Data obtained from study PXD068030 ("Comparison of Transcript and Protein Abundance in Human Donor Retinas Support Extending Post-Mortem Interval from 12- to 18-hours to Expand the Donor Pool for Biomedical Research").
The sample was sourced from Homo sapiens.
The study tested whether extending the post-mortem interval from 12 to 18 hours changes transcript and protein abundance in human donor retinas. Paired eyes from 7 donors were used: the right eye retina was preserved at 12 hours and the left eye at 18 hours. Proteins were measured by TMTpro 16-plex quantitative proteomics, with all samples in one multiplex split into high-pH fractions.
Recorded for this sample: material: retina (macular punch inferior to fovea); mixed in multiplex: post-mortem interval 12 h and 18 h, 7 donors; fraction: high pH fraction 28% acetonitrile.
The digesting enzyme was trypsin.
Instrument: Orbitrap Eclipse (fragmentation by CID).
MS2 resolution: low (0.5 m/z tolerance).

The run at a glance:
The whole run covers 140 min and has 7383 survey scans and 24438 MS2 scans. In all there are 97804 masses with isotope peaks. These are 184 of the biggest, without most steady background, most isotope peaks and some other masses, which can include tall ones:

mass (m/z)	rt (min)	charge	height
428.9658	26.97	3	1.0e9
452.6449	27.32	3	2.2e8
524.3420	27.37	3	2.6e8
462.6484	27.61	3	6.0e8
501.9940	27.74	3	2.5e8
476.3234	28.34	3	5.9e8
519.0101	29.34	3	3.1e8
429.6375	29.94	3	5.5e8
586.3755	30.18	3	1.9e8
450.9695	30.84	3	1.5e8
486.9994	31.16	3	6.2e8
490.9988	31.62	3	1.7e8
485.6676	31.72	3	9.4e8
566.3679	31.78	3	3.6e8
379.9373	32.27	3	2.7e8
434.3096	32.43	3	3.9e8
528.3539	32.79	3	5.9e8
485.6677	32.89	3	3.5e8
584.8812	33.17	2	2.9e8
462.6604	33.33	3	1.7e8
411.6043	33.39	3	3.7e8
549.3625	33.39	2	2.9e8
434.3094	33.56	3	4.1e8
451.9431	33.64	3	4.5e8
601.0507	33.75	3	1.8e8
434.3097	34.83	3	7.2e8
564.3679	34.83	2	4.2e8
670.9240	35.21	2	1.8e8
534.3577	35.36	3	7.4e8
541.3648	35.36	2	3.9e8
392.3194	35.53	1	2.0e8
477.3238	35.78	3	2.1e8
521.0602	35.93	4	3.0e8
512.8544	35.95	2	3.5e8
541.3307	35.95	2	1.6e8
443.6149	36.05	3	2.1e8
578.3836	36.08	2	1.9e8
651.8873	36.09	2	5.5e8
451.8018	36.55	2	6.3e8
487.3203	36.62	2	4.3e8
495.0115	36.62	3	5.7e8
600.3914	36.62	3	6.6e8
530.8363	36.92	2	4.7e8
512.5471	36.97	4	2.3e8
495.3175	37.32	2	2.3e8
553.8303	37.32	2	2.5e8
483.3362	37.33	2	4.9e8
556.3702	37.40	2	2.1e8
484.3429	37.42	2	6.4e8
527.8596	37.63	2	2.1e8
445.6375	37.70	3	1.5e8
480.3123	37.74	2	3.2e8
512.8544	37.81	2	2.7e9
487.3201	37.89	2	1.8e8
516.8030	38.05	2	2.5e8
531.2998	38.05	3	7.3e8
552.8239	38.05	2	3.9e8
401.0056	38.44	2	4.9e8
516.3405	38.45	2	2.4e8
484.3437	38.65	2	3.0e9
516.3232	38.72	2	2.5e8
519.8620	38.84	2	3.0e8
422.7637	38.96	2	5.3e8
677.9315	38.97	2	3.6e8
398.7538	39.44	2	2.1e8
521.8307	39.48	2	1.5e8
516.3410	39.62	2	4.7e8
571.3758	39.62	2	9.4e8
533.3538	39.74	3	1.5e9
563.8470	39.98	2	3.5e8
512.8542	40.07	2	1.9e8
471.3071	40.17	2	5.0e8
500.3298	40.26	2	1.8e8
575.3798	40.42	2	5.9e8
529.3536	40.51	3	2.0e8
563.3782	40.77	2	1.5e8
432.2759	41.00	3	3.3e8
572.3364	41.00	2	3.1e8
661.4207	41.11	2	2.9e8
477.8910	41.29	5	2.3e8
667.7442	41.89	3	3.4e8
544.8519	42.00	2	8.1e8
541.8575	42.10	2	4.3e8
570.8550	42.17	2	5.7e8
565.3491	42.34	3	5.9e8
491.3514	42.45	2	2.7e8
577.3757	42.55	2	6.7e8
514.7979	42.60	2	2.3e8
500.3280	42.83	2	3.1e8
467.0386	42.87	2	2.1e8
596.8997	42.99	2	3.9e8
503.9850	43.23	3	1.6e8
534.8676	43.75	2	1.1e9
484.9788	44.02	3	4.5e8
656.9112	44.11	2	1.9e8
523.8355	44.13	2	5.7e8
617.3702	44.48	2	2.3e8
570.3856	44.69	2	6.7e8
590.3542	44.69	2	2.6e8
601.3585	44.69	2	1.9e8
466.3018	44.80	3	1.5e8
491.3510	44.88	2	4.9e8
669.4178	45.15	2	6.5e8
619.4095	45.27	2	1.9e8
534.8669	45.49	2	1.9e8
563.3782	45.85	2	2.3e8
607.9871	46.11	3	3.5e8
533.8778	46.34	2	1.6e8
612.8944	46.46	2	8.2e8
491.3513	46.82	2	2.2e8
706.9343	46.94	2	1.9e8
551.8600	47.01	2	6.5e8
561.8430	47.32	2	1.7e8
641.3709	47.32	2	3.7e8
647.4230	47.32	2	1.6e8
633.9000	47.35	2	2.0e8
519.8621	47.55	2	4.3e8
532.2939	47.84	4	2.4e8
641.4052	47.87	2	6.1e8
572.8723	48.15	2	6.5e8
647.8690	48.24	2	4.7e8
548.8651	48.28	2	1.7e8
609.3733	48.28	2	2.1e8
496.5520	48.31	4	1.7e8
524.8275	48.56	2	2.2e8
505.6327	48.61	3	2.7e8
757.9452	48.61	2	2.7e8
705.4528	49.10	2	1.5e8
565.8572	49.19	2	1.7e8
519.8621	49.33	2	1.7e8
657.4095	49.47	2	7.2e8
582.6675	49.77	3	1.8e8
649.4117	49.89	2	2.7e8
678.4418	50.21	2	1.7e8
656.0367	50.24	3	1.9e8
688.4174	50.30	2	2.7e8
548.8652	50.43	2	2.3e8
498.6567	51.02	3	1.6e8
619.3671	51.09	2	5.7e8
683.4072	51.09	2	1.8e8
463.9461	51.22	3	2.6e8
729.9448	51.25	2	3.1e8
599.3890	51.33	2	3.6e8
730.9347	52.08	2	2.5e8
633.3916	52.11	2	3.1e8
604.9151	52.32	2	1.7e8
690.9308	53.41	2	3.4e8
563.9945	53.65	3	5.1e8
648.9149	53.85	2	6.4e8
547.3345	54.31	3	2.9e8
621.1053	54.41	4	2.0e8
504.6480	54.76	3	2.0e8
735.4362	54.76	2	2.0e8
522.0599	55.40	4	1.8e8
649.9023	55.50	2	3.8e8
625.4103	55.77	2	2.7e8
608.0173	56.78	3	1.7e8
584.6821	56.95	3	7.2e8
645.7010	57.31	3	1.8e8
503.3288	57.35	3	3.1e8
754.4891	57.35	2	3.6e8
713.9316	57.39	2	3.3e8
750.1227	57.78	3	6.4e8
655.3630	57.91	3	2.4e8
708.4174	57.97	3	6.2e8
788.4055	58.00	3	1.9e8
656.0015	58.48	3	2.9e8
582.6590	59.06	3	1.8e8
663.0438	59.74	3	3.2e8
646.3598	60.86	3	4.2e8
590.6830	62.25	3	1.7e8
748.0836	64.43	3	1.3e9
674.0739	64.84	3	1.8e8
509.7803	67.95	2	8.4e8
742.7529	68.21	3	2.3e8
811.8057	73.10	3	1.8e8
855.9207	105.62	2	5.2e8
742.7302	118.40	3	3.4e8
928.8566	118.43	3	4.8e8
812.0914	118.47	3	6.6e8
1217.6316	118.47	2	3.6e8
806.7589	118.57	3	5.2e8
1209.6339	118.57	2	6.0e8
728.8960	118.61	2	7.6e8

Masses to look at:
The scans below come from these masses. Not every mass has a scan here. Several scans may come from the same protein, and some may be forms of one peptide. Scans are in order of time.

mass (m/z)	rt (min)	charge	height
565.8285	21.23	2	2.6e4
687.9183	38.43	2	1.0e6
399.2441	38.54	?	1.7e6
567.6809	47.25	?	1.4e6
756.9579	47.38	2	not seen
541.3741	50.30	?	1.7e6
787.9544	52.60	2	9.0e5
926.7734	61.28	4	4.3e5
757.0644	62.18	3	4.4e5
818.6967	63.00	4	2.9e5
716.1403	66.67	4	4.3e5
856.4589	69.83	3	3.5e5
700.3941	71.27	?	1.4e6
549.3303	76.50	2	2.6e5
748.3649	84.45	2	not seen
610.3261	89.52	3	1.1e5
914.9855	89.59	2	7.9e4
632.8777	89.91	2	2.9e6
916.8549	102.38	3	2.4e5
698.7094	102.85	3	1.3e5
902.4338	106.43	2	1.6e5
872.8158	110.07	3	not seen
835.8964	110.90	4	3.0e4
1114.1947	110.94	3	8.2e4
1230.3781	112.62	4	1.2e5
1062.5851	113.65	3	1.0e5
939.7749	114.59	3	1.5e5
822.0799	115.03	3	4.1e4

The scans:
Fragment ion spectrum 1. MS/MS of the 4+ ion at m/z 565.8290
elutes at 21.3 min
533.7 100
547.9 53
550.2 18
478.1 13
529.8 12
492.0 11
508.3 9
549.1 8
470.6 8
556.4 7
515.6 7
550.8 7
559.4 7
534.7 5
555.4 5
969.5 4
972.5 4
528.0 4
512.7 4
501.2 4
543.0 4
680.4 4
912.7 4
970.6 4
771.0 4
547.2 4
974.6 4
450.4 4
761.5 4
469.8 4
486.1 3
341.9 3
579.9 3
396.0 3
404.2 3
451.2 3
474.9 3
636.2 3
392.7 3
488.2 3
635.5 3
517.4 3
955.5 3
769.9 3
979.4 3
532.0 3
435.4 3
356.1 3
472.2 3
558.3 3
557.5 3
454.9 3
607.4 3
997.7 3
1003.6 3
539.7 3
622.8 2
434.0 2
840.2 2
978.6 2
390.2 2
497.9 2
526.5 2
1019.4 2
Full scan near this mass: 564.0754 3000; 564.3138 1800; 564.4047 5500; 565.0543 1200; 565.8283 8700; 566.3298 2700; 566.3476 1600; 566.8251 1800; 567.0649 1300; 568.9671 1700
Identified fragments: no assignments
Candidate: none found

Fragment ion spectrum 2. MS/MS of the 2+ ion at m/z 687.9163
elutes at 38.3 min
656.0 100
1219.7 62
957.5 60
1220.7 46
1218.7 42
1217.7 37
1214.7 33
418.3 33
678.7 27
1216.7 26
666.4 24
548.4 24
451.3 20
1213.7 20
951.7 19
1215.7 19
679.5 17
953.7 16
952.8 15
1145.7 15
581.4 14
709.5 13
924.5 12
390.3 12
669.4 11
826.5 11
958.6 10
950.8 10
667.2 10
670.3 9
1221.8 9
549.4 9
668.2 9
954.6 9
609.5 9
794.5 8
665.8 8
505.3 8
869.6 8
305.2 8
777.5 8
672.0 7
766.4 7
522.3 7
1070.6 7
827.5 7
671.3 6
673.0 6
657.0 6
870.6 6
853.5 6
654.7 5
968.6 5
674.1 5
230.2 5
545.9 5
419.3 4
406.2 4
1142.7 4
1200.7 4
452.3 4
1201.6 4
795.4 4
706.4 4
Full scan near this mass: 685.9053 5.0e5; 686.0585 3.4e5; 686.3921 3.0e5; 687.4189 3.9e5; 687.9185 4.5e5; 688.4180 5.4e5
Identified fragments: 390.3 (a1), 418.3 (b1), 419.3 (b1 M+1), 451.3 (y1), 452.3 (y1 M+1), 505.3 (y2-NH3), 522.3 (y2), 581.4 (b2), 609.5 (y3), 666.4 (y4), 667.2 (y4 M+1), 709.5 (b3), 766.4 (b4), 777.5 (y5-NH3), 794.5 (y5), 795.4 (y5 M+1), 853.5 (b5), 924.5 (b6), 957.5 (y6), 958.6 (y6 M+1)
Candidate: [TMTpro]-IYQGSAK[TMTpro], 99%
Source protein: Protein-glutamine gamma-glutamyltransferase 2 (TGM2, P21980)

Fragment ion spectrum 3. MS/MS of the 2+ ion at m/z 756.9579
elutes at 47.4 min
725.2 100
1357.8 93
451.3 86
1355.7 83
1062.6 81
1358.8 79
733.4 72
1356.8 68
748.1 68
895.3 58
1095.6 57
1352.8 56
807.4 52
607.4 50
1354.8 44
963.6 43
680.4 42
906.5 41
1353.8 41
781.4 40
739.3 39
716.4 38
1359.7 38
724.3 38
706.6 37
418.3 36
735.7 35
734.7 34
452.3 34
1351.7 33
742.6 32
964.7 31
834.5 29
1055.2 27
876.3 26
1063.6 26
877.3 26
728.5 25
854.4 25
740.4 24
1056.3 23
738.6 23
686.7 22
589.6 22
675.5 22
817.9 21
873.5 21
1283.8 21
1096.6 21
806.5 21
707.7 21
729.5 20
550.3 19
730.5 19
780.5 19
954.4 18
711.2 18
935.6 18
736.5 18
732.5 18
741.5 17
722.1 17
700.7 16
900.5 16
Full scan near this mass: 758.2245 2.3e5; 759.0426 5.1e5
Identified fragments: 418.3 (b1), 451.3 (y1), 452.3 (y1 M+1), 550.3 (a2 or y2), 607.4 (y3), 706.6 (y4), 707.7 (y4 M+1), 748.1 (precursor-H2O²⁺), 807.4 (y5 or b4), 906.5 (b5), 935.6 (y6), 963.6 (b6), 964.7 (b6 M+1), 1062.6 (b7), 1063.6 (b7 M+1), 1095.6 (y7), 1096.6 (y7 M+1)
Candidate: [TMTpro]-IC[Carbamidomethyl]QTVGVK[TMTpro], 99%
Source protein: Tubulin-specific chaperone D (TBCD, Q9BTW9)

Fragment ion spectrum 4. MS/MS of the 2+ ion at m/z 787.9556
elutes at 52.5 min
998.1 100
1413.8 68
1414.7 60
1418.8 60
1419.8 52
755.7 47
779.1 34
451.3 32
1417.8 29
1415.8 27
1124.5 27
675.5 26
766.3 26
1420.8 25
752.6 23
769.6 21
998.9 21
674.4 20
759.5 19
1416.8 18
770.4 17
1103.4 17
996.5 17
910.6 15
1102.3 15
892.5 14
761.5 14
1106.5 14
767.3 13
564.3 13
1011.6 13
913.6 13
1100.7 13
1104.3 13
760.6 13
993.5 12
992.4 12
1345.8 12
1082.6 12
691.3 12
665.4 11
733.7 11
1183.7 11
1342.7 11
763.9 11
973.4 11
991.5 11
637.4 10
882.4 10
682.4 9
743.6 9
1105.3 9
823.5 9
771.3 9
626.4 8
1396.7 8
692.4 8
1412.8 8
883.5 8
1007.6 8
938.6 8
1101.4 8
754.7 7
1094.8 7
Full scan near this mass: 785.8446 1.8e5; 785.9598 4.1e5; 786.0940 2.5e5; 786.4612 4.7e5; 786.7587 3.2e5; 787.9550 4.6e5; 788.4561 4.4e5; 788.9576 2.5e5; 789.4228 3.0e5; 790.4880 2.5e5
Identified fragments: 451.3 (y1), 564.3 (y2), 637.4 (b4), 665.4 (y3), 752.6 (y4), 779.1 (precursor-H2O²⁺), 823.5 (b5), 892.5 (b6-H2O), 910.6 (b6), 938.6 (y5), 993.5 (b7-H2O), 1007.6 (y6-H2O), 1011.6 (b7), 1082.6 (y7), 1106.5 (b8-H2O), 1124.5 (b8), 1183.7 (y8)
Candidate: [TMTpro]-STGSWSTLK[TMTpro], 99%
Source protein: Complement factor B (CFB, P00751)

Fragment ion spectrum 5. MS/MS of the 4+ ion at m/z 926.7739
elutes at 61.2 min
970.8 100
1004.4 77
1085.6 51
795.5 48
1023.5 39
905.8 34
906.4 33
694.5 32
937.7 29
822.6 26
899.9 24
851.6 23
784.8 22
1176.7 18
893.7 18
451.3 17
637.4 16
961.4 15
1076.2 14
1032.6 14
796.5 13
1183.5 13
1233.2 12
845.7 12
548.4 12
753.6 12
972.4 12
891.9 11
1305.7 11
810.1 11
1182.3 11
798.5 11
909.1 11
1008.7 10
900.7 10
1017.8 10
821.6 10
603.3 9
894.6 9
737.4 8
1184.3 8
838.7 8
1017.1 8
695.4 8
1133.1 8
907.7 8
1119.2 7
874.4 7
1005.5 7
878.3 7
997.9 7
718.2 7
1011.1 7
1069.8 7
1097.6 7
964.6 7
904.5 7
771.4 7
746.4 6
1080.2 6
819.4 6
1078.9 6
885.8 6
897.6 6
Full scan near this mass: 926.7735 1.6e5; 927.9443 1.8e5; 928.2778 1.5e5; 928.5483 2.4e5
Identified fragments: 451.3 (y1), 637.4 (y2), 694.5 (y3), 695.4 (y3 M+1), 737.4 (b1), 795.5 (y4), 796.5 (y4 M+1), 798.5 (b6²⁺), 821.6 (b2-NH3), 822.6 (b14³⁺), 838.7 (b2), 904.5 (b8²⁺), 905.8 (y15²⁺), 907.7 (a3), 937.7 (b19³⁺), 970.8 (b20³⁺), 1004.4 (b21³⁺), 1008.7 (y7), 1023.5 (b22³⁺), 1069.8 (b11²⁺), 1085.6 (b23³⁺), 1119.2 (b12²⁺), 1176.7 (b13²⁺), 1233.2 (b14²⁺)
Candidate: [TMTpro]-K[TMTpro]TPVK[TMTpro]EPN[Deamidated]SENVDISSGGGVTGWK[TMTpro], 65%; [TMTpro]-K[TMTpro]TPVK[TMTpro]EPNSEN[Deamidated]VDISSGGGVTGWK[TMTpro], 25%
The doubt is over which residue is modified.
Source protein: Ras-related protein Rab-10 (RAB10, P61026)

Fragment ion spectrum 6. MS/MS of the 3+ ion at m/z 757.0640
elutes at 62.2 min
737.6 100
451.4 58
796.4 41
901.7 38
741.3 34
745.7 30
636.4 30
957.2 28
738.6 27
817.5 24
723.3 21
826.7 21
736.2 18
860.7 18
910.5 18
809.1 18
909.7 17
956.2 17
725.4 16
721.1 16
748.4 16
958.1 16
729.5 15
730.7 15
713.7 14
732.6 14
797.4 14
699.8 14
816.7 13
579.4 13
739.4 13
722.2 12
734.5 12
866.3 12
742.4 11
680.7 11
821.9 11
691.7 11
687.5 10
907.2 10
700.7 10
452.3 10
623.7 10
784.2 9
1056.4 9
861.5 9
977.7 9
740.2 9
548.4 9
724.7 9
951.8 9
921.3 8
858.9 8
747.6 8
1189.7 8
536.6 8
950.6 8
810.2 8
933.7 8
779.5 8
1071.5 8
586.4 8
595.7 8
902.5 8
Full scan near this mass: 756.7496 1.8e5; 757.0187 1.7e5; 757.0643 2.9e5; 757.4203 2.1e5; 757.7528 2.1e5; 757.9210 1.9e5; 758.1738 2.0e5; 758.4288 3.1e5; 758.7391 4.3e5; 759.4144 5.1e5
Identified fragments: 451.4 (y1), 452.3 (y1 M+1), 579.4 (y2), 595.7 (b8²⁺), 636.4 (y3), 723.3 (y10²⁺), 737.6 (b11²⁺), 779.5 (y4-NH3), 796.4 (y4), 797.4 (y4 M+1), 817.5 (b12²⁺), 909.7 (y5), 1189.7 (b8)
Candidate: [TMTpro]-LVSGYDSYGNIC[Carbamidomethyl]GQK[TMTpro], 99%
Source protein: Choline transporter-like protein 1 (SLC44A1, Q8WWI5)

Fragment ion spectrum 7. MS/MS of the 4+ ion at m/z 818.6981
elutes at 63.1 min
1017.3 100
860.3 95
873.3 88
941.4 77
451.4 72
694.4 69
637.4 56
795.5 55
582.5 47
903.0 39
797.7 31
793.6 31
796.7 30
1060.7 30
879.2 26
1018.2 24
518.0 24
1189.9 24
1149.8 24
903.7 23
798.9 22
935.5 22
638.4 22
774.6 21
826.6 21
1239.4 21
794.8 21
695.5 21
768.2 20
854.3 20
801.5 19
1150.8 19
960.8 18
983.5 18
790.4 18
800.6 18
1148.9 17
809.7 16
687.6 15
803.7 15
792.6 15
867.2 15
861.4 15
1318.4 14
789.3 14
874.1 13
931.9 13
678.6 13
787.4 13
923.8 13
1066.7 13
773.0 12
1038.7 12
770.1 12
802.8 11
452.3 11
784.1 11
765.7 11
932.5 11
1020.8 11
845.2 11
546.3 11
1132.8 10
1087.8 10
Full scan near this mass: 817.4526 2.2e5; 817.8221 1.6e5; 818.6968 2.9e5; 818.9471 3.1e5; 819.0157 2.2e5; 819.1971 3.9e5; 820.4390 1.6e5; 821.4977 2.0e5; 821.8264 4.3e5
Identified fragments: 451.4 (y1), 452.3 (y1 M+1), 518.0 (b4²⁺), 582.5 (b5²⁺), 637.4 (y2), 638.4 (y2 M+1), 694.4 (y3), 695.5 (y3 M+1), 784.1 (y13²⁺), 795.5 (y4), 796.7 (y4 M+1), 903.0 (b11²⁺), 960.8 (b12²⁺), 1017.3 (b13²⁺), 1060.7 (b14²⁺), 1132.8 (b16²⁺), 1189.9 (b18²⁺), 1239.4 (b19²⁺), 1318.4 (b21²⁺)
Candidate: [TMTpro]-TPVK[TMTpro]EPN[Deamidated]SENVDISSGGGVTGWK[TMTpro], 60%; [TMTpro]-TPVK[TMTpro]EPNSEN[Deamidated]VDISSGGGVTGWK[TMTpro], 30%
The doubt is over which residue is modified.
Source protein: Ras-related protein Rab-10 (RAB10, P61026)

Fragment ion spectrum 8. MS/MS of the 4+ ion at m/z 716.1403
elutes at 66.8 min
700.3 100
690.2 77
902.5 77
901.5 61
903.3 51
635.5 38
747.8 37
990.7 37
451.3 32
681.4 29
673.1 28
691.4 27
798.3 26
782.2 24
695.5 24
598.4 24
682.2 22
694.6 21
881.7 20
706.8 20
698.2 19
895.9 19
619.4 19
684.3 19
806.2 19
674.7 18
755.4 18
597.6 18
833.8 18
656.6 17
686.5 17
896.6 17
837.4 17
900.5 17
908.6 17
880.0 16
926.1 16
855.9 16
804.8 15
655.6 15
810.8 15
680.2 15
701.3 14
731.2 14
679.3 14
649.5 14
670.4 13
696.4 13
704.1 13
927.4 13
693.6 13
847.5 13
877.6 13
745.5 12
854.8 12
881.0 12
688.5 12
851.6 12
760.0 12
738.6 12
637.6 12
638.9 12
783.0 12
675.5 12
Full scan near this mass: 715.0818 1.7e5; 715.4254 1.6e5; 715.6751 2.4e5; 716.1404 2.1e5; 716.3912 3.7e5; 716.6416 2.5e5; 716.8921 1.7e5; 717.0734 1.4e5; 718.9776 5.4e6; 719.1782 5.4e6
Identified fragments: 451.3 (y1), 598.4 (y2), 745.5 (y3), 903.3 (b5), 926.1 (b11²⁺), 990.7 (b12²⁺ or b6)
Candidate: [TMTpro]-LEQMPSK[TMTpro]EDAIEHFM[Oxidation]K[TMTpro], 95%
Source protein: Poly [ADP-ribose] polymerase 1 (PARP1, P09874)

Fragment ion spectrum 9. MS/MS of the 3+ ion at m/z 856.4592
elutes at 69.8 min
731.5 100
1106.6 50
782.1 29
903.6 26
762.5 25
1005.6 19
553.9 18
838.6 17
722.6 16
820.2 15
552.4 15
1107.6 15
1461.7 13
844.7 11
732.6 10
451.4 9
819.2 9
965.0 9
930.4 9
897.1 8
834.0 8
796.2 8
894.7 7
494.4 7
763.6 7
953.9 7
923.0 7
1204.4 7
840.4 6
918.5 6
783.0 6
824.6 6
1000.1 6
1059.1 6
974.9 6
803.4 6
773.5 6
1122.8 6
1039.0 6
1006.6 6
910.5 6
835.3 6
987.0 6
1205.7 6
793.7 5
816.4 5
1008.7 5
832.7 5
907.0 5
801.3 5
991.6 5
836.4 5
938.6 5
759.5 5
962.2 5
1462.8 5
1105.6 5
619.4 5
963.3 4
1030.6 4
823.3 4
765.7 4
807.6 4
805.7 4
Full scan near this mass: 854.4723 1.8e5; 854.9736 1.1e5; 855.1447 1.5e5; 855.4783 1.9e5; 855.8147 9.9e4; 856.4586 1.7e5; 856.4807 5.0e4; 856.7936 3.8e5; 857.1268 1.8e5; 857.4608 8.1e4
Identified fragments: 451.4 (y1), 552.4 (y2), 553.9 (b7²⁺), 619.4 (b3), 722.6 (y11-H2O²⁺), 731.5 (y11²⁺), 762.5 (y4), 763.6 (y4 M+1), 782.1 (y12²⁺), 903.6 (b14²⁺), 918.5 (y14²⁺), 1005.6 (b6), 1006.6 (b6 M+1), 1008.7 (b16²⁺), 1039.0 (y16²⁺), 1059.1 (b17²⁺), 1106.6 (b7), 1107.6 (b7 M+1), 1461.7 (y11), 1462.8 (y11 M+1)
Candidate: [TMTpro]-SVQLSWTPGDDNNSPITK[TMTpro], 99%
Source protein: Neuronal cell adhesion molecule (NRCAM, Q92823)

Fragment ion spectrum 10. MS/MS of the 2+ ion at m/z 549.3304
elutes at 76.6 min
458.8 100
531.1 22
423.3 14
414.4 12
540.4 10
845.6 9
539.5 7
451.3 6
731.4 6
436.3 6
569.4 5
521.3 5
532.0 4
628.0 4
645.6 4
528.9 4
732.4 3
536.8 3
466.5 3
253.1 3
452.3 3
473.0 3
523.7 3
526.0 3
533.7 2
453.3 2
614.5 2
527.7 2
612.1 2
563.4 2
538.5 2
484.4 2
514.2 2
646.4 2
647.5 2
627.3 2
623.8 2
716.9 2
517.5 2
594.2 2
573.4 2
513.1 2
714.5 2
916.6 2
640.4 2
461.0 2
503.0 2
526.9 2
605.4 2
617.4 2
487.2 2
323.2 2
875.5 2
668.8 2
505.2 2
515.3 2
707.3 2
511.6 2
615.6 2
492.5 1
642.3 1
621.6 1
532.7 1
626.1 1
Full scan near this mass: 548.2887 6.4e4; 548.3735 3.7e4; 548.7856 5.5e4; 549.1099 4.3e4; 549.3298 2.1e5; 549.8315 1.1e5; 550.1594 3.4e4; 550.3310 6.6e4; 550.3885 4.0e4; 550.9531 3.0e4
Identified fragments: 253.1 (y2), 514.2 (b3-H2O), 540.4 (precursor-H2O²⁺), 645.6 (b4), 646.4 (b4 M+1), 845.6 (b6)
Candidate: [TMTpro]-VAGISLAY, 80%
Source protein: ADP-ribosylhydrolase ARH3 (ADPRS, Q9NX46), if the peptide is right

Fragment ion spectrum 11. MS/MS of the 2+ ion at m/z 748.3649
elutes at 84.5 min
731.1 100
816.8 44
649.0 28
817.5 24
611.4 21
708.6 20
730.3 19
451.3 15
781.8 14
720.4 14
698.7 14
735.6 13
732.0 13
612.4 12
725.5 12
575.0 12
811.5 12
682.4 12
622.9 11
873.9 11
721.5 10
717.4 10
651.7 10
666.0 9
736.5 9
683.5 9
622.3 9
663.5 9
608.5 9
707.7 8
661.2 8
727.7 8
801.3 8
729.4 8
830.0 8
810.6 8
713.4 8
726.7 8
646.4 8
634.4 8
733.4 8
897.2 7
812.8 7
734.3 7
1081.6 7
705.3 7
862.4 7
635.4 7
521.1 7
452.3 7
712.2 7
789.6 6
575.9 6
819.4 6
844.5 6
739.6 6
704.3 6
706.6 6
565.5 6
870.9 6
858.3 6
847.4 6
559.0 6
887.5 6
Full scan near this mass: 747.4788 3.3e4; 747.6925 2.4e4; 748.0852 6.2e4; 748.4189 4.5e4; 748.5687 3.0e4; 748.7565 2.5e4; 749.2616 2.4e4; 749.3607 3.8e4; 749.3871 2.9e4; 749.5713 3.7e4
Identified fragments: 733.4 (y6), 844.5 (b5-H2O), 862.4 (b5)
Candidate: [TMTpro]-SC[Carbamidomethyl]NPVAFSFY, 25%
Source protein: DmX-like protein 2 (DMXL2, Q8TDJ6), if the peptide is right

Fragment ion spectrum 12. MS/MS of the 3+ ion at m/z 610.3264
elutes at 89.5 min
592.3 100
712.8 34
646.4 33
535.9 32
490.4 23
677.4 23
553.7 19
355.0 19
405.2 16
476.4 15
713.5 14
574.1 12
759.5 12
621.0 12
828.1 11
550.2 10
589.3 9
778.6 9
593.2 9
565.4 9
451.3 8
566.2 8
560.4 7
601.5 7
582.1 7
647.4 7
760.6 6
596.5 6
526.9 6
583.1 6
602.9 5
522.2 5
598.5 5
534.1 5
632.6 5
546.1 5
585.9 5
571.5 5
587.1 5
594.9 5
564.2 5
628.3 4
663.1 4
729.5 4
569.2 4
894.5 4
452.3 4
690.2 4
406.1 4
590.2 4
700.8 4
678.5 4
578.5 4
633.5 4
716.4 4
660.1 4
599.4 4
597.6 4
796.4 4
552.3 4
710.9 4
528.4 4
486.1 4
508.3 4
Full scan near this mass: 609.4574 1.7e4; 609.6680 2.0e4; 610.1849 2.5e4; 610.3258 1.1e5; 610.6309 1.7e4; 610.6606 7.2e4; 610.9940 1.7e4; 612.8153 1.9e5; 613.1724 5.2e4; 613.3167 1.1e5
Identified fragments: 405.2 (y3), 406.1 (y3 M+1), 476.4 (y4), 535.9 (b6²⁺), 565.4 (y10-H2O²⁺), 589.3 (y5), 590.2 (y5 M+1), 592.3 (b7²⁺), 621.0 (b8²⁺), 646.4 (y6), 647.4 (y6 M+1), 677.4 (b9²⁺), 712.8 (b10²⁺ or y12²⁺), 759.5 (y7), 760.6 (y7 M+1), 778.6 (b11²⁺), 828.1 (b12²⁺)
Candidate: [TMTpro]-TFEEC[Carbamidomethyl]VLGLAMVR, 99%
Source protein: Pre-mRNA-processing factor 39 (PRPF39, Q86UA1)

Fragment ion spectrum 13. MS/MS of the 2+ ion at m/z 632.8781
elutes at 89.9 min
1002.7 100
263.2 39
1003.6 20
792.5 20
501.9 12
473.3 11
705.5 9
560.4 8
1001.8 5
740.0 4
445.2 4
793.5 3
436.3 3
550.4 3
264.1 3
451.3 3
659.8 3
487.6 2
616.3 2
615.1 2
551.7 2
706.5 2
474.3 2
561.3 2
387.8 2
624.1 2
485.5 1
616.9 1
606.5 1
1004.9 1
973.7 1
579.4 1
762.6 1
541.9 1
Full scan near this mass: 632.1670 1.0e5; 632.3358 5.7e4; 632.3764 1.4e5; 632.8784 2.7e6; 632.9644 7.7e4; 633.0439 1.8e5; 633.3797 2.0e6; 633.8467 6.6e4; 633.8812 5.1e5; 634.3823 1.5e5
Identified fragments: 263.2 (y2), 473.3 (y4), 474.3 (y4 M+1), 560.4 (y5), 561.3 (y5 M+1), 705.5 (b4), 706.5 (b4 M+1), 792.5 (b5), 793.5 (b5 M+1), 1002.7 (b7), 1003.6 (b7 M+1)
Candidate: [TMTpro]-SITVSPIPF, 99%
Source protein: Auxilin (DNAJC6, O75061)

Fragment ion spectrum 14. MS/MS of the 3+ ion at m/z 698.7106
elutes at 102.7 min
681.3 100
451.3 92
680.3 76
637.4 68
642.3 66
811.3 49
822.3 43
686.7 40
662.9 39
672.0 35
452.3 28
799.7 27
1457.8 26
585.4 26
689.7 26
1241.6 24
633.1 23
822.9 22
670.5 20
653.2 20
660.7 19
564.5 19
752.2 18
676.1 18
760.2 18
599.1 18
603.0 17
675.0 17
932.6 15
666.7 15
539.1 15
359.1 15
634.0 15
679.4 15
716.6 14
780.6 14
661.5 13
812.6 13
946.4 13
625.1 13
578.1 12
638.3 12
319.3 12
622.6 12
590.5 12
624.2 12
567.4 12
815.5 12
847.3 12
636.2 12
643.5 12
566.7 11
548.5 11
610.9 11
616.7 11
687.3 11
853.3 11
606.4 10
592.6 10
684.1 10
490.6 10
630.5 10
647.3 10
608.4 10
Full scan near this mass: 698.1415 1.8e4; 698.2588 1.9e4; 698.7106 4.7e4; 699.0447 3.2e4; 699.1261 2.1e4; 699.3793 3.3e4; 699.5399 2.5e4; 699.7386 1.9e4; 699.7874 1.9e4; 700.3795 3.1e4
Identified fragments: 319.3 (y2²⁺), 451.3 (y1), 452.3 (y1 M+1), 567.4 (b6), 637.4 (y2), 638.3 (y2 M+1), 642.3 (y8²⁺), 662.9 (b13-H2O²⁺), 672.0 (b13²⁺), 680.3 (b7-H2O), 752.2 (y3), 811.3 (b8), 822.3 (b15²⁺), 853.3 (y4), 1241.6 (b12), 1457.8 (b14)
Candidate: VLGILAMIDEGETDWK[TMTpro], 75%
Source protein: Inorganic pyrophosphatase (PPA1, Q15181), if the peptide is right

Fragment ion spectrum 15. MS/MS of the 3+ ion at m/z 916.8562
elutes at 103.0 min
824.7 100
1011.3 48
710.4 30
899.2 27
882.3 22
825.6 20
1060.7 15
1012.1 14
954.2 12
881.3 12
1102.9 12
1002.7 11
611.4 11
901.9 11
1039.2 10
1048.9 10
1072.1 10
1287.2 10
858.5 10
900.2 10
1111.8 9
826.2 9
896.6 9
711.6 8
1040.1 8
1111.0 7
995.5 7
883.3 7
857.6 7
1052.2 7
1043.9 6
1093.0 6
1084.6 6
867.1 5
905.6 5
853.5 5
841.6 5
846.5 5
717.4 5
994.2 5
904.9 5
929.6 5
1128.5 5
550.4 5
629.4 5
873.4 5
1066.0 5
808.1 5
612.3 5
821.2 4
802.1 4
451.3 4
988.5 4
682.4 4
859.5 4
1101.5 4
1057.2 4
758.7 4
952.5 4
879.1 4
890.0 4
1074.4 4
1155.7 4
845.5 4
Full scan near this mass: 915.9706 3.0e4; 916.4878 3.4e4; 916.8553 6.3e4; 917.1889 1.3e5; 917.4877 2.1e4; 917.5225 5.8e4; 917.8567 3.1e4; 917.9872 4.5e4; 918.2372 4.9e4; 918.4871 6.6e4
Identified fragments: 451.3 (y1), 611.4 (b6-H2O), 612.3 (b6-H2O M+1), 629.4 (b6), 710.4 (b7-H2O), 711.6 (b7-H2O M+1), 824.7 (y13²⁺), 882.3 (y14²⁺ or b18²⁺), 929.6 (b9), 954.2 (y16²⁺), 1011.3 (y17²⁺), 1060.7 (y18²⁺), 1101.5 (b11)
Candidate: [Acetyl]-ATLSLTVNSGDPPLGALLAVEHVK[TMTpro], 90%
Source protein: Bifunctional glutamate/proline--tRNA ligase (EPRS1, P07814)

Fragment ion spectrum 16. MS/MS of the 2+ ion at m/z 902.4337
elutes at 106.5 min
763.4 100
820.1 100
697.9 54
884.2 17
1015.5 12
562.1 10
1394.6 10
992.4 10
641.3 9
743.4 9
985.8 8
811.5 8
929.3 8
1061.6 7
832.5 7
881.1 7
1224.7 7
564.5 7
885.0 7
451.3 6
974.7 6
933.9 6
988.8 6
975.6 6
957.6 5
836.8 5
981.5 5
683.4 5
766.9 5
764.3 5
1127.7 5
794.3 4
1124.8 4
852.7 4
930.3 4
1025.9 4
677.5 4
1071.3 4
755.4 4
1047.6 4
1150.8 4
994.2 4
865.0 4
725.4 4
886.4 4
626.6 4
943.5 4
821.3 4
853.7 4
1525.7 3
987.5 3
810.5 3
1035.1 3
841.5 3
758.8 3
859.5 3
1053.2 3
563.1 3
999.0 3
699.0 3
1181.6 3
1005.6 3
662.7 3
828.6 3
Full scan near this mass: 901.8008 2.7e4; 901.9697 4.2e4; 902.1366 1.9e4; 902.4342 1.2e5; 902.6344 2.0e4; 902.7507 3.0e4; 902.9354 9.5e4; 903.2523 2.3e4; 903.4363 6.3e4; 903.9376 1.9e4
Identified fragments: 743.4 (y6), 794.3 (b4-NH3), 811.5 (b4), 1061.6 (b6), 1224.7 (b7), 1394.6 (b9), 1525.7 (b10)
Candidate: [TMTpro]-DYNNSYYGLMLF, 90%
Source protein: Ubiquitin carboxyl-terminal hydrolase 11 (USP11, P51784)

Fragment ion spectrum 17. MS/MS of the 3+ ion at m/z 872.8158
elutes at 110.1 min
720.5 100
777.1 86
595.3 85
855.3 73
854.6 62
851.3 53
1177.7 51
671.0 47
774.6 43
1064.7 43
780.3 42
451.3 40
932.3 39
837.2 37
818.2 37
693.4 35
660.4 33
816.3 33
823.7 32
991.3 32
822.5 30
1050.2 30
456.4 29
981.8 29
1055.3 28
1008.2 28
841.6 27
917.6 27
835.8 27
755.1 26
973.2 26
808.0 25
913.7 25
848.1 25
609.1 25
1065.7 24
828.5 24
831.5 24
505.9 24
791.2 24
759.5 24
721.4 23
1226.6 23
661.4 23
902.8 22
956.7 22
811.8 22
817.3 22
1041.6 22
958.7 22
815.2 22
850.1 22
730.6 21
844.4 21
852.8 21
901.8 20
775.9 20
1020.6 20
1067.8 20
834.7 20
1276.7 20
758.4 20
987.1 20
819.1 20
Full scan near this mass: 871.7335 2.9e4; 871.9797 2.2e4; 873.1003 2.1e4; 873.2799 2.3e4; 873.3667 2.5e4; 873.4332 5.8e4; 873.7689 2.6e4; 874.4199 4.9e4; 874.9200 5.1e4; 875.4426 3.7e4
Identified fragments: 456.4 (b5²⁺), 505.9 (b6²⁺), 671.0 (b9²⁺), 720.5 (b10²⁺), 774.6 (b4), 777.1 (b11²⁺), 816.3 (y7), 817.3 (y7 M+1), 841.6 (b12-H2O²⁺), 917.6 (y8), 958.7 (b14²⁺), 1008.2 (b15²⁺), 1064.7 (y9), 1065.7 (y9 M+1), 1177.7 (y10), 1226.6 (b8), 1276.7 (y11)
Candidate: [TMTpro]-ENILHVSENVIFTDVNSILR, 99%
Source protein: Bifunctional glutamate/proline--tRNA ligase (EPRS1, P07814)

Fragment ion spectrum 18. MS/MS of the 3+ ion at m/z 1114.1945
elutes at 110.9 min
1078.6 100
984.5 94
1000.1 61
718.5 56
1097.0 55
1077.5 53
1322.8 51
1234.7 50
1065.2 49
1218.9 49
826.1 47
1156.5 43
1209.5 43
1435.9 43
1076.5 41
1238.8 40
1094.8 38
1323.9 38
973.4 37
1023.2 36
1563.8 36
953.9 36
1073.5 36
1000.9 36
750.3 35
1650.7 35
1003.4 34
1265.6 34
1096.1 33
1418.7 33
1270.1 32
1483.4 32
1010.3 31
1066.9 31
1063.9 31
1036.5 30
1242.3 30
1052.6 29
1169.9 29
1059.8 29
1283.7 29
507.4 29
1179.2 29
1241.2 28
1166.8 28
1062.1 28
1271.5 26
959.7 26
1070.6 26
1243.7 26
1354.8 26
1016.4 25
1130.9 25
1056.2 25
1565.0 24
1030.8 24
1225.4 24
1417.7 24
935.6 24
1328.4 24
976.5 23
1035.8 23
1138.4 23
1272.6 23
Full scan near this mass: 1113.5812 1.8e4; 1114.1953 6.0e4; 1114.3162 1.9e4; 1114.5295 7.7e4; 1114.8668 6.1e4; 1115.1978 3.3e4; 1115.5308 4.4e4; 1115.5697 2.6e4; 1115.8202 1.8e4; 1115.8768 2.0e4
Identified fragments: 507.4 (y4), 750.3 (y6), 953.9 (y17²⁺), 984.5 (y8), 1000.1 (b15²⁺), 1010.3 (y18²⁺), 1035.8 (b16²⁺), 1066.9 (y19²⁺), 1094.8 (b7), 1138.4 (y10-H2O), 1156.5 (y10), 1179.2 (b19²⁺), 1271.5 (y11), 1272.6 (y11 M+1), 1322.8 (b9), 1323.9 (b9 M+1), 1417.7 (b23²⁺), 1435.9 (b10), 1483.4 (b24²⁺), 1563.8 (b11), 1565.0 (b11 M+1)
Candidate: [TMTpro]-LLASEIYDILQSSNM[Oxidation]ADGDSFNEMNSR, 90%
Source protein: Armadillo repeat-containing protein 1 (ARMC1, Q9NVT9)

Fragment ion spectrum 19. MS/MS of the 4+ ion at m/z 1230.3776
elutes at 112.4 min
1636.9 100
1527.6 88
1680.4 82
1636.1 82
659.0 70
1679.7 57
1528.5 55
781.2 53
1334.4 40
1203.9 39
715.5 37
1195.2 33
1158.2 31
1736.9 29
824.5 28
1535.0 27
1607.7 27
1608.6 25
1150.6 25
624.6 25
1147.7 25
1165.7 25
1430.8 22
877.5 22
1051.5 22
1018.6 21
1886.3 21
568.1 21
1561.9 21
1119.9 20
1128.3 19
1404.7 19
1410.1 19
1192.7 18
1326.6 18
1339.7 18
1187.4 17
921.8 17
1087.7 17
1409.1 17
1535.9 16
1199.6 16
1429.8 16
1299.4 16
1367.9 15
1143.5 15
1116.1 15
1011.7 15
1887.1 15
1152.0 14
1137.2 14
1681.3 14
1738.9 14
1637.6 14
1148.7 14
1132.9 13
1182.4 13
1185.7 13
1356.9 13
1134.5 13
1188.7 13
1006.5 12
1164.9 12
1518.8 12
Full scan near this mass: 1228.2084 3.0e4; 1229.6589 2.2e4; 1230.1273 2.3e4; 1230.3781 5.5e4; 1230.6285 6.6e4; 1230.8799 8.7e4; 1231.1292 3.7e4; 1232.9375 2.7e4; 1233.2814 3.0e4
Identified fragments: 781.2 (b12²⁺), 877.5 (b6), 921.8 (y5), 1006.5 (b7), 1018.6 (y24³⁺), 1119.9 (y27³⁺), 1134.5 (b8), 1147.7 (y7), 1148.7 (y7 M+1), 1195.2 (y29³⁺), 1334.4 (b10), 1429.8 (b11-H2O), 1430.8 (b11-NH3), 1527.6 (y24²⁺), 1607.7 (y25²⁺), 1636.1 (y26²⁺), 1679.7 (y27²⁺), 1886.3 (b32²⁺)
Candidate: [TMTpro]-GSLSVEEQLSLISGC[Carbamidomethyl]PNIQEAVEGAMHIQEC[Carbamidomethyl]VPEDLELK[TMTpro] isolated at M+1, 75%; [TMTpro]-GSLSVEEQLSLISGC[Carbamidomethyl]PNIQEAVEGAMHIQ[Deamidated]EC[Carbamidomethyl]VPEDLELK[TMTpro], 5%; [TMTpro]-GSLSVEEQLSLISGC[Carbamidomethyl]PN[Deamidated]IQEAVEGAMHIQEC[Carbamidomethyl]VPEDLELK[TMTpro], 5%
Deamidation and a 13C precursor both add about 1 Da.
Source protein: Lambda-crystallin homolog (CRYL1, Q9Y2S2)

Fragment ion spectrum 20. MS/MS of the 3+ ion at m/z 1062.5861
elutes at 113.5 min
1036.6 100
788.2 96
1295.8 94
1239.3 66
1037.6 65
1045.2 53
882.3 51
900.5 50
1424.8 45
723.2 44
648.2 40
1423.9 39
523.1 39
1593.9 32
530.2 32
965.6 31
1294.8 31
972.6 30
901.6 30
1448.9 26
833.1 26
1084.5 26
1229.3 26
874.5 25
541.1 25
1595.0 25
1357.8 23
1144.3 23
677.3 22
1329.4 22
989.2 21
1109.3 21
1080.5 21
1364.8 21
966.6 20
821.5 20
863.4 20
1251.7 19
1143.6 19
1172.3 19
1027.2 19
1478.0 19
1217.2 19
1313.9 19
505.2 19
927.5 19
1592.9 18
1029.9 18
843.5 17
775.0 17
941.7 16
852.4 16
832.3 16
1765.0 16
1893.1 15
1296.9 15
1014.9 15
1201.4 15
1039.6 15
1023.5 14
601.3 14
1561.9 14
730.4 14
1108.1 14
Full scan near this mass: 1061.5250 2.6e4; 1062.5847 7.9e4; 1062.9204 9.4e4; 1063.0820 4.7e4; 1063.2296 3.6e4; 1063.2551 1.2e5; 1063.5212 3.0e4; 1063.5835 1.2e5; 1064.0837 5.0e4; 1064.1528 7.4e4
Identified fragments: 530.2 (y5), 601.3 (y6), 648.2 (y13²⁺), 730.4 (y7), 843.5 (y8), 852.4 (b5), 882.3 (b15²⁺), 900.5 (y9), 901.6 (y9 M+1), 965.6 (b6), 966.6 (b6 M+1), 1027.2 (y21²⁺), 1036.6 (b7), 1037.6 (b7 M+1), 1084.5 (y11), 1108.1 (b19²⁺), 1143.6 (b20²⁺), 1172.3 (b21²⁺), 1217.2 (y25²⁺), 1294.8 (y13), 1364.8 (a11), 1423.9 (y14), 1478.0 (b27²⁺), 1592.9 (b13), 1593.9 (y16), 1595.0 (y16 M+1)
Candidate: [TMTpro]-EYGVVLAPDGSTVAVEPLLAGLEAGLQGR, 99%
Source protein: N-acetylmuramoyl-L-alanine amidase (PGLYRP2, Q96PD5)

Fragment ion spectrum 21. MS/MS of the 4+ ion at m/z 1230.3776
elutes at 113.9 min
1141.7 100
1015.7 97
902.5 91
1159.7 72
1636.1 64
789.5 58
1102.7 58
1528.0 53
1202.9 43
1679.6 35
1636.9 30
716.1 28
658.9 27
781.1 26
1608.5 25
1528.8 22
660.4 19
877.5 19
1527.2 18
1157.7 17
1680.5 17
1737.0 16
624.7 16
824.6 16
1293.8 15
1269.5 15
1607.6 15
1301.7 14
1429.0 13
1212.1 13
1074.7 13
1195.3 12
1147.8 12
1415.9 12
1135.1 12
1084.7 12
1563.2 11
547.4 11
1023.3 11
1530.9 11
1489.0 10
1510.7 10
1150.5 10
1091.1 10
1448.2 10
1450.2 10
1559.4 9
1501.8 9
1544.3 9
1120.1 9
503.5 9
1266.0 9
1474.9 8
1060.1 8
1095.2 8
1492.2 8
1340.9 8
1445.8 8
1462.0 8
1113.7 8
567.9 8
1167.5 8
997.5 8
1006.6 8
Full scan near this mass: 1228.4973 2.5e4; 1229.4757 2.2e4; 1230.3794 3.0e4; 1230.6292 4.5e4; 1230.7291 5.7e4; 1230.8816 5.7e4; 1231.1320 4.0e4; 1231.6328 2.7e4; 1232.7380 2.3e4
Identified fragments: 547.4 (y2-NH3), 567.9 (b8²⁺), 789.5 (y4-NH3), 877.5 (b6), 1006.6 (b7), 1023.3 (y14²⁺), 1091.1 (y26³⁺), 1120.1 (y27³⁺), 1147.8 (y7), 1157.7 (y28³⁺), 1527.2 (y24²⁺), 1607.6 (y25²⁺), 1636.1 (y26²⁺), 1679.6 (y27²⁺)
Candidate: [TMTpro]-GSLSVEEQLSLISGC[Carbamidomethyl]PNIQEAVEGAMHIQEC[Carbamidomethyl]VPEDLELK[TMTpro] isolated at M+1, 85%
Source protein: Lambda-crystallin homolog (CRYL1, Q9Y2S2)

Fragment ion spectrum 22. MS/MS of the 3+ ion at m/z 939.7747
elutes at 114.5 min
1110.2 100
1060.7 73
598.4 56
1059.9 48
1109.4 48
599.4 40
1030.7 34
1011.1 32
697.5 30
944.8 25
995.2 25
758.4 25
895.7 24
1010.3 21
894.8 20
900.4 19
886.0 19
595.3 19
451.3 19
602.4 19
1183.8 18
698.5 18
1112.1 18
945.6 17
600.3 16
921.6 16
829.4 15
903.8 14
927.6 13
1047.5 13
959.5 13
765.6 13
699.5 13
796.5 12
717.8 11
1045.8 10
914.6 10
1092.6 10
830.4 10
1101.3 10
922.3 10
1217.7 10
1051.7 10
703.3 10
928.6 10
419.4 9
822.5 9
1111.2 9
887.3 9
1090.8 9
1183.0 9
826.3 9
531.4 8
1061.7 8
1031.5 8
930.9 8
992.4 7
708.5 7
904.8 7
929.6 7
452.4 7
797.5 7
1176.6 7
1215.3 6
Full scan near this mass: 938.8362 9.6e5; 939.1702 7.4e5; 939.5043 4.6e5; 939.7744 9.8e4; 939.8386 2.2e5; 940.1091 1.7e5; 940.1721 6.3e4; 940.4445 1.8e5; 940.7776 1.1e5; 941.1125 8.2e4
Identified fragments: 531.4 (b2), 595.3 (y5), 602.4 (b3), 758.4 (y6), 796.5 (b5-H2O), 797.5 (b5-H2O M+1), 829.4 (y7), 830.4 (y7 M+1), 886.0 (b13²⁺), 900.4 (y8), 959.5 (b14²⁺), 995.2 (b15²⁺), 1030.7 (b16²⁺), 1047.5 (y9), 1059.9 (y18²⁺), 1092.6 (b7), 1112.1 (b17²⁺), 1176.6 (b18-H2O²⁺)
Candidate: [TMTpro]-LLAPDMFTESDDMFAAYFDSAR, 90%
Source protein: Serine/threonine-protein kinase PRP4 homolog (PRP4K, Q13523)

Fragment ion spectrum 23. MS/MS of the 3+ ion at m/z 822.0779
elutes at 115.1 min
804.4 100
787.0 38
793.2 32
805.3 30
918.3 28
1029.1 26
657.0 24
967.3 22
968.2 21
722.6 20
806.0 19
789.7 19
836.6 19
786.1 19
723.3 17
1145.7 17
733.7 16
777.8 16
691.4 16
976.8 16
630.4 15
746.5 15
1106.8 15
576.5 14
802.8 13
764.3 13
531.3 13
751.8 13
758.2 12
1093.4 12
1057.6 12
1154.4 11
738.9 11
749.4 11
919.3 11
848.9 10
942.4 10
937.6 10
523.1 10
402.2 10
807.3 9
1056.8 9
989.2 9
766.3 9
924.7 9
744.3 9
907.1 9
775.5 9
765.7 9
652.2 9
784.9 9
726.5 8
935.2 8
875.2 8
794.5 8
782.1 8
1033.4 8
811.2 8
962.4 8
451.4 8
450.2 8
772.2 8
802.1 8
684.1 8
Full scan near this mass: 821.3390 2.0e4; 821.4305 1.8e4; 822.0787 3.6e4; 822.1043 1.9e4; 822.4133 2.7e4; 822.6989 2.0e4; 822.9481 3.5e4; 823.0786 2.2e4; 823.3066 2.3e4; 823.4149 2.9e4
Identified fragments: 402.2 (y3), 531.3 (y4), 630.4 (y5), 657.0 (b9²⁺), 722.6 (b10²⁺), 749.4 (b4-NH3), 766.3 (b4), 787.0 (b11²⁺), 793.2 (y6), 907.1 (y15²⁺), 918.3 (b13²⁺), 924.7 (b6), 1145.7 (b17²⁺)
Candidate: [TMTpro]-SIFNSAMQEMEVYVENIR, 90%
Source protein: MYND-type zinc finger-containing chromatin reader ZMYND8 (ZMYND8, Q9ULU4)

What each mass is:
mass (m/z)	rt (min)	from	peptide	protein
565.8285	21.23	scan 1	unknown	-
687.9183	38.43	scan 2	[TMTpro]-IYQGSAK[TMTpro]	TGM2
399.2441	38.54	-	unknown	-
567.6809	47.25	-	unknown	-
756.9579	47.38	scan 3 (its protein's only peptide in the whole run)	[TMTpro]-IC[Carbamidomethyl]QTVGVK[TMTpro]	TBCD (rests on one peptide)
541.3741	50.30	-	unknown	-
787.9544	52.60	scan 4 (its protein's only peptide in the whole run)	[TMTpro]-STGSWSTLK[TMTpro]	CFB (rests on one peptide)
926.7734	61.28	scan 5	[TMTpro]-K[TMTpro]TPVK[TMTpro]EPN[Deamidated]SENVDISSGGGVTGWK[TMTpro] (site uncertain)	RAB10
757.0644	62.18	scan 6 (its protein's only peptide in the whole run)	[TMTpro]-LVSGYDSYGNIC[Carbamidomethyl]GQK[TMTpro]	SLC44A1 (rests on one peptide)
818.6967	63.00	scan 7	[TMTpro]-TPVK[TMTpro]EPN[Deamidated]SENVDISSGGGVTGWK[TMTpro] (site uncertain)	RAB10
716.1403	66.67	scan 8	[TMTpro]-LEQMPSK[TMTpro]EDAIEHFM[Oxidation]K[TMTpro]	PARP1
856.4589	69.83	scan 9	[TMTpro]-SVQLSWTPGDDNNSPITK[TMTpro]	NRCAM
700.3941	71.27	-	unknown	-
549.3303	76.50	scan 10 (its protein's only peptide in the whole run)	[TMTpro]-VAGISLAY (uncertain)	ADPRS, if the peptide is right (rests on one peptide)
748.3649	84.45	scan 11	[TMTpro]-SC[Carbamidomethyl]NPVAFSFY (only a guess)	DMXL2, if the peptide is right
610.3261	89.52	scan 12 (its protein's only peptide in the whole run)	[TMTpro]-TFEEC[Carbamidomethyl]VLGLAMVR	PRPF39 (rests on one peptide)
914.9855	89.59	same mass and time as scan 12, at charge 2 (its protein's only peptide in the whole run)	[TMTpro]-TFEEC[Carbamidomethyl]VLGLAMVR	PRPF39 (rests on one peptide)
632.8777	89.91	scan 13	[TMTpro]-SITVSPIPF	DNAJC6
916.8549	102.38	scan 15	[Acetyl]-ATLSLTVNSGDPPLGALLAVEHVK[TMTpro]	EPRS1
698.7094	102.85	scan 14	VLGILAMIDEGETDWK[TMTpro] (uncertain)	PPA1, if the peptide is right
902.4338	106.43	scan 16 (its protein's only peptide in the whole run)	[TMTpro]-DYNNSYYGLMLF	USP11 (rests on one peptide)
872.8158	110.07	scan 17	[TMTpro]-ENILHVSENVIFTDVNSILR	EPRS1
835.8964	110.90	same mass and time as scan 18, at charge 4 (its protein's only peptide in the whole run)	[TMTpro]-LLASEIYDILQSSNM[Oxidation]ADGDSFNEMNSR	ARMC1 (rests on one peptide)
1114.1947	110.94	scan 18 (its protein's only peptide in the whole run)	[TMTpro]-LLASEIYDILQSSNM[Oxidation]ADGDSFNEMNSR	ARMC1 (rests on one peptide)
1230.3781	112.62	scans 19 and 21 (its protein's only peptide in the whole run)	[TMTpro]-GSLSVEEQLSLISGC[Carbamidomethyl]PNIQEAVEGAMHIQEC[Carbamidomethyl]VPEDLELK[TMTpro] isolated at M+1	CRYL1 (rests on one peptide)
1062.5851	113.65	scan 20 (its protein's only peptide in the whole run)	[TMTpro]-EYGVVLAPDGSTVAVEPLLAGLEAGLQGR	PGLYRP2 (rests on one peptide)
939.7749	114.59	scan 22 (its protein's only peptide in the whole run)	[TMTpro]-LLAPDMFTESDDMFAAYFDSAR	PRP4K (rests on one peptide)
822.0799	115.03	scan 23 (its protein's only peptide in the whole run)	[TMTpro]-SIFNSAMQEMEVYVENIR	ZMYND8 (rests on one peptide)

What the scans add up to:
- Scans 5 and 7: 2 peptides of Ras-related protein Rab-10 (RAB10, P61026). These scans cover residues 173-196 of its 200 residues.
- Scans 15 and 17: 2 peptides of Bifunctional glutamate/proline--tRNA ligase (EPRS1, P07814). These scans cover residues 2-25 and 37-56 of its 1512 residues.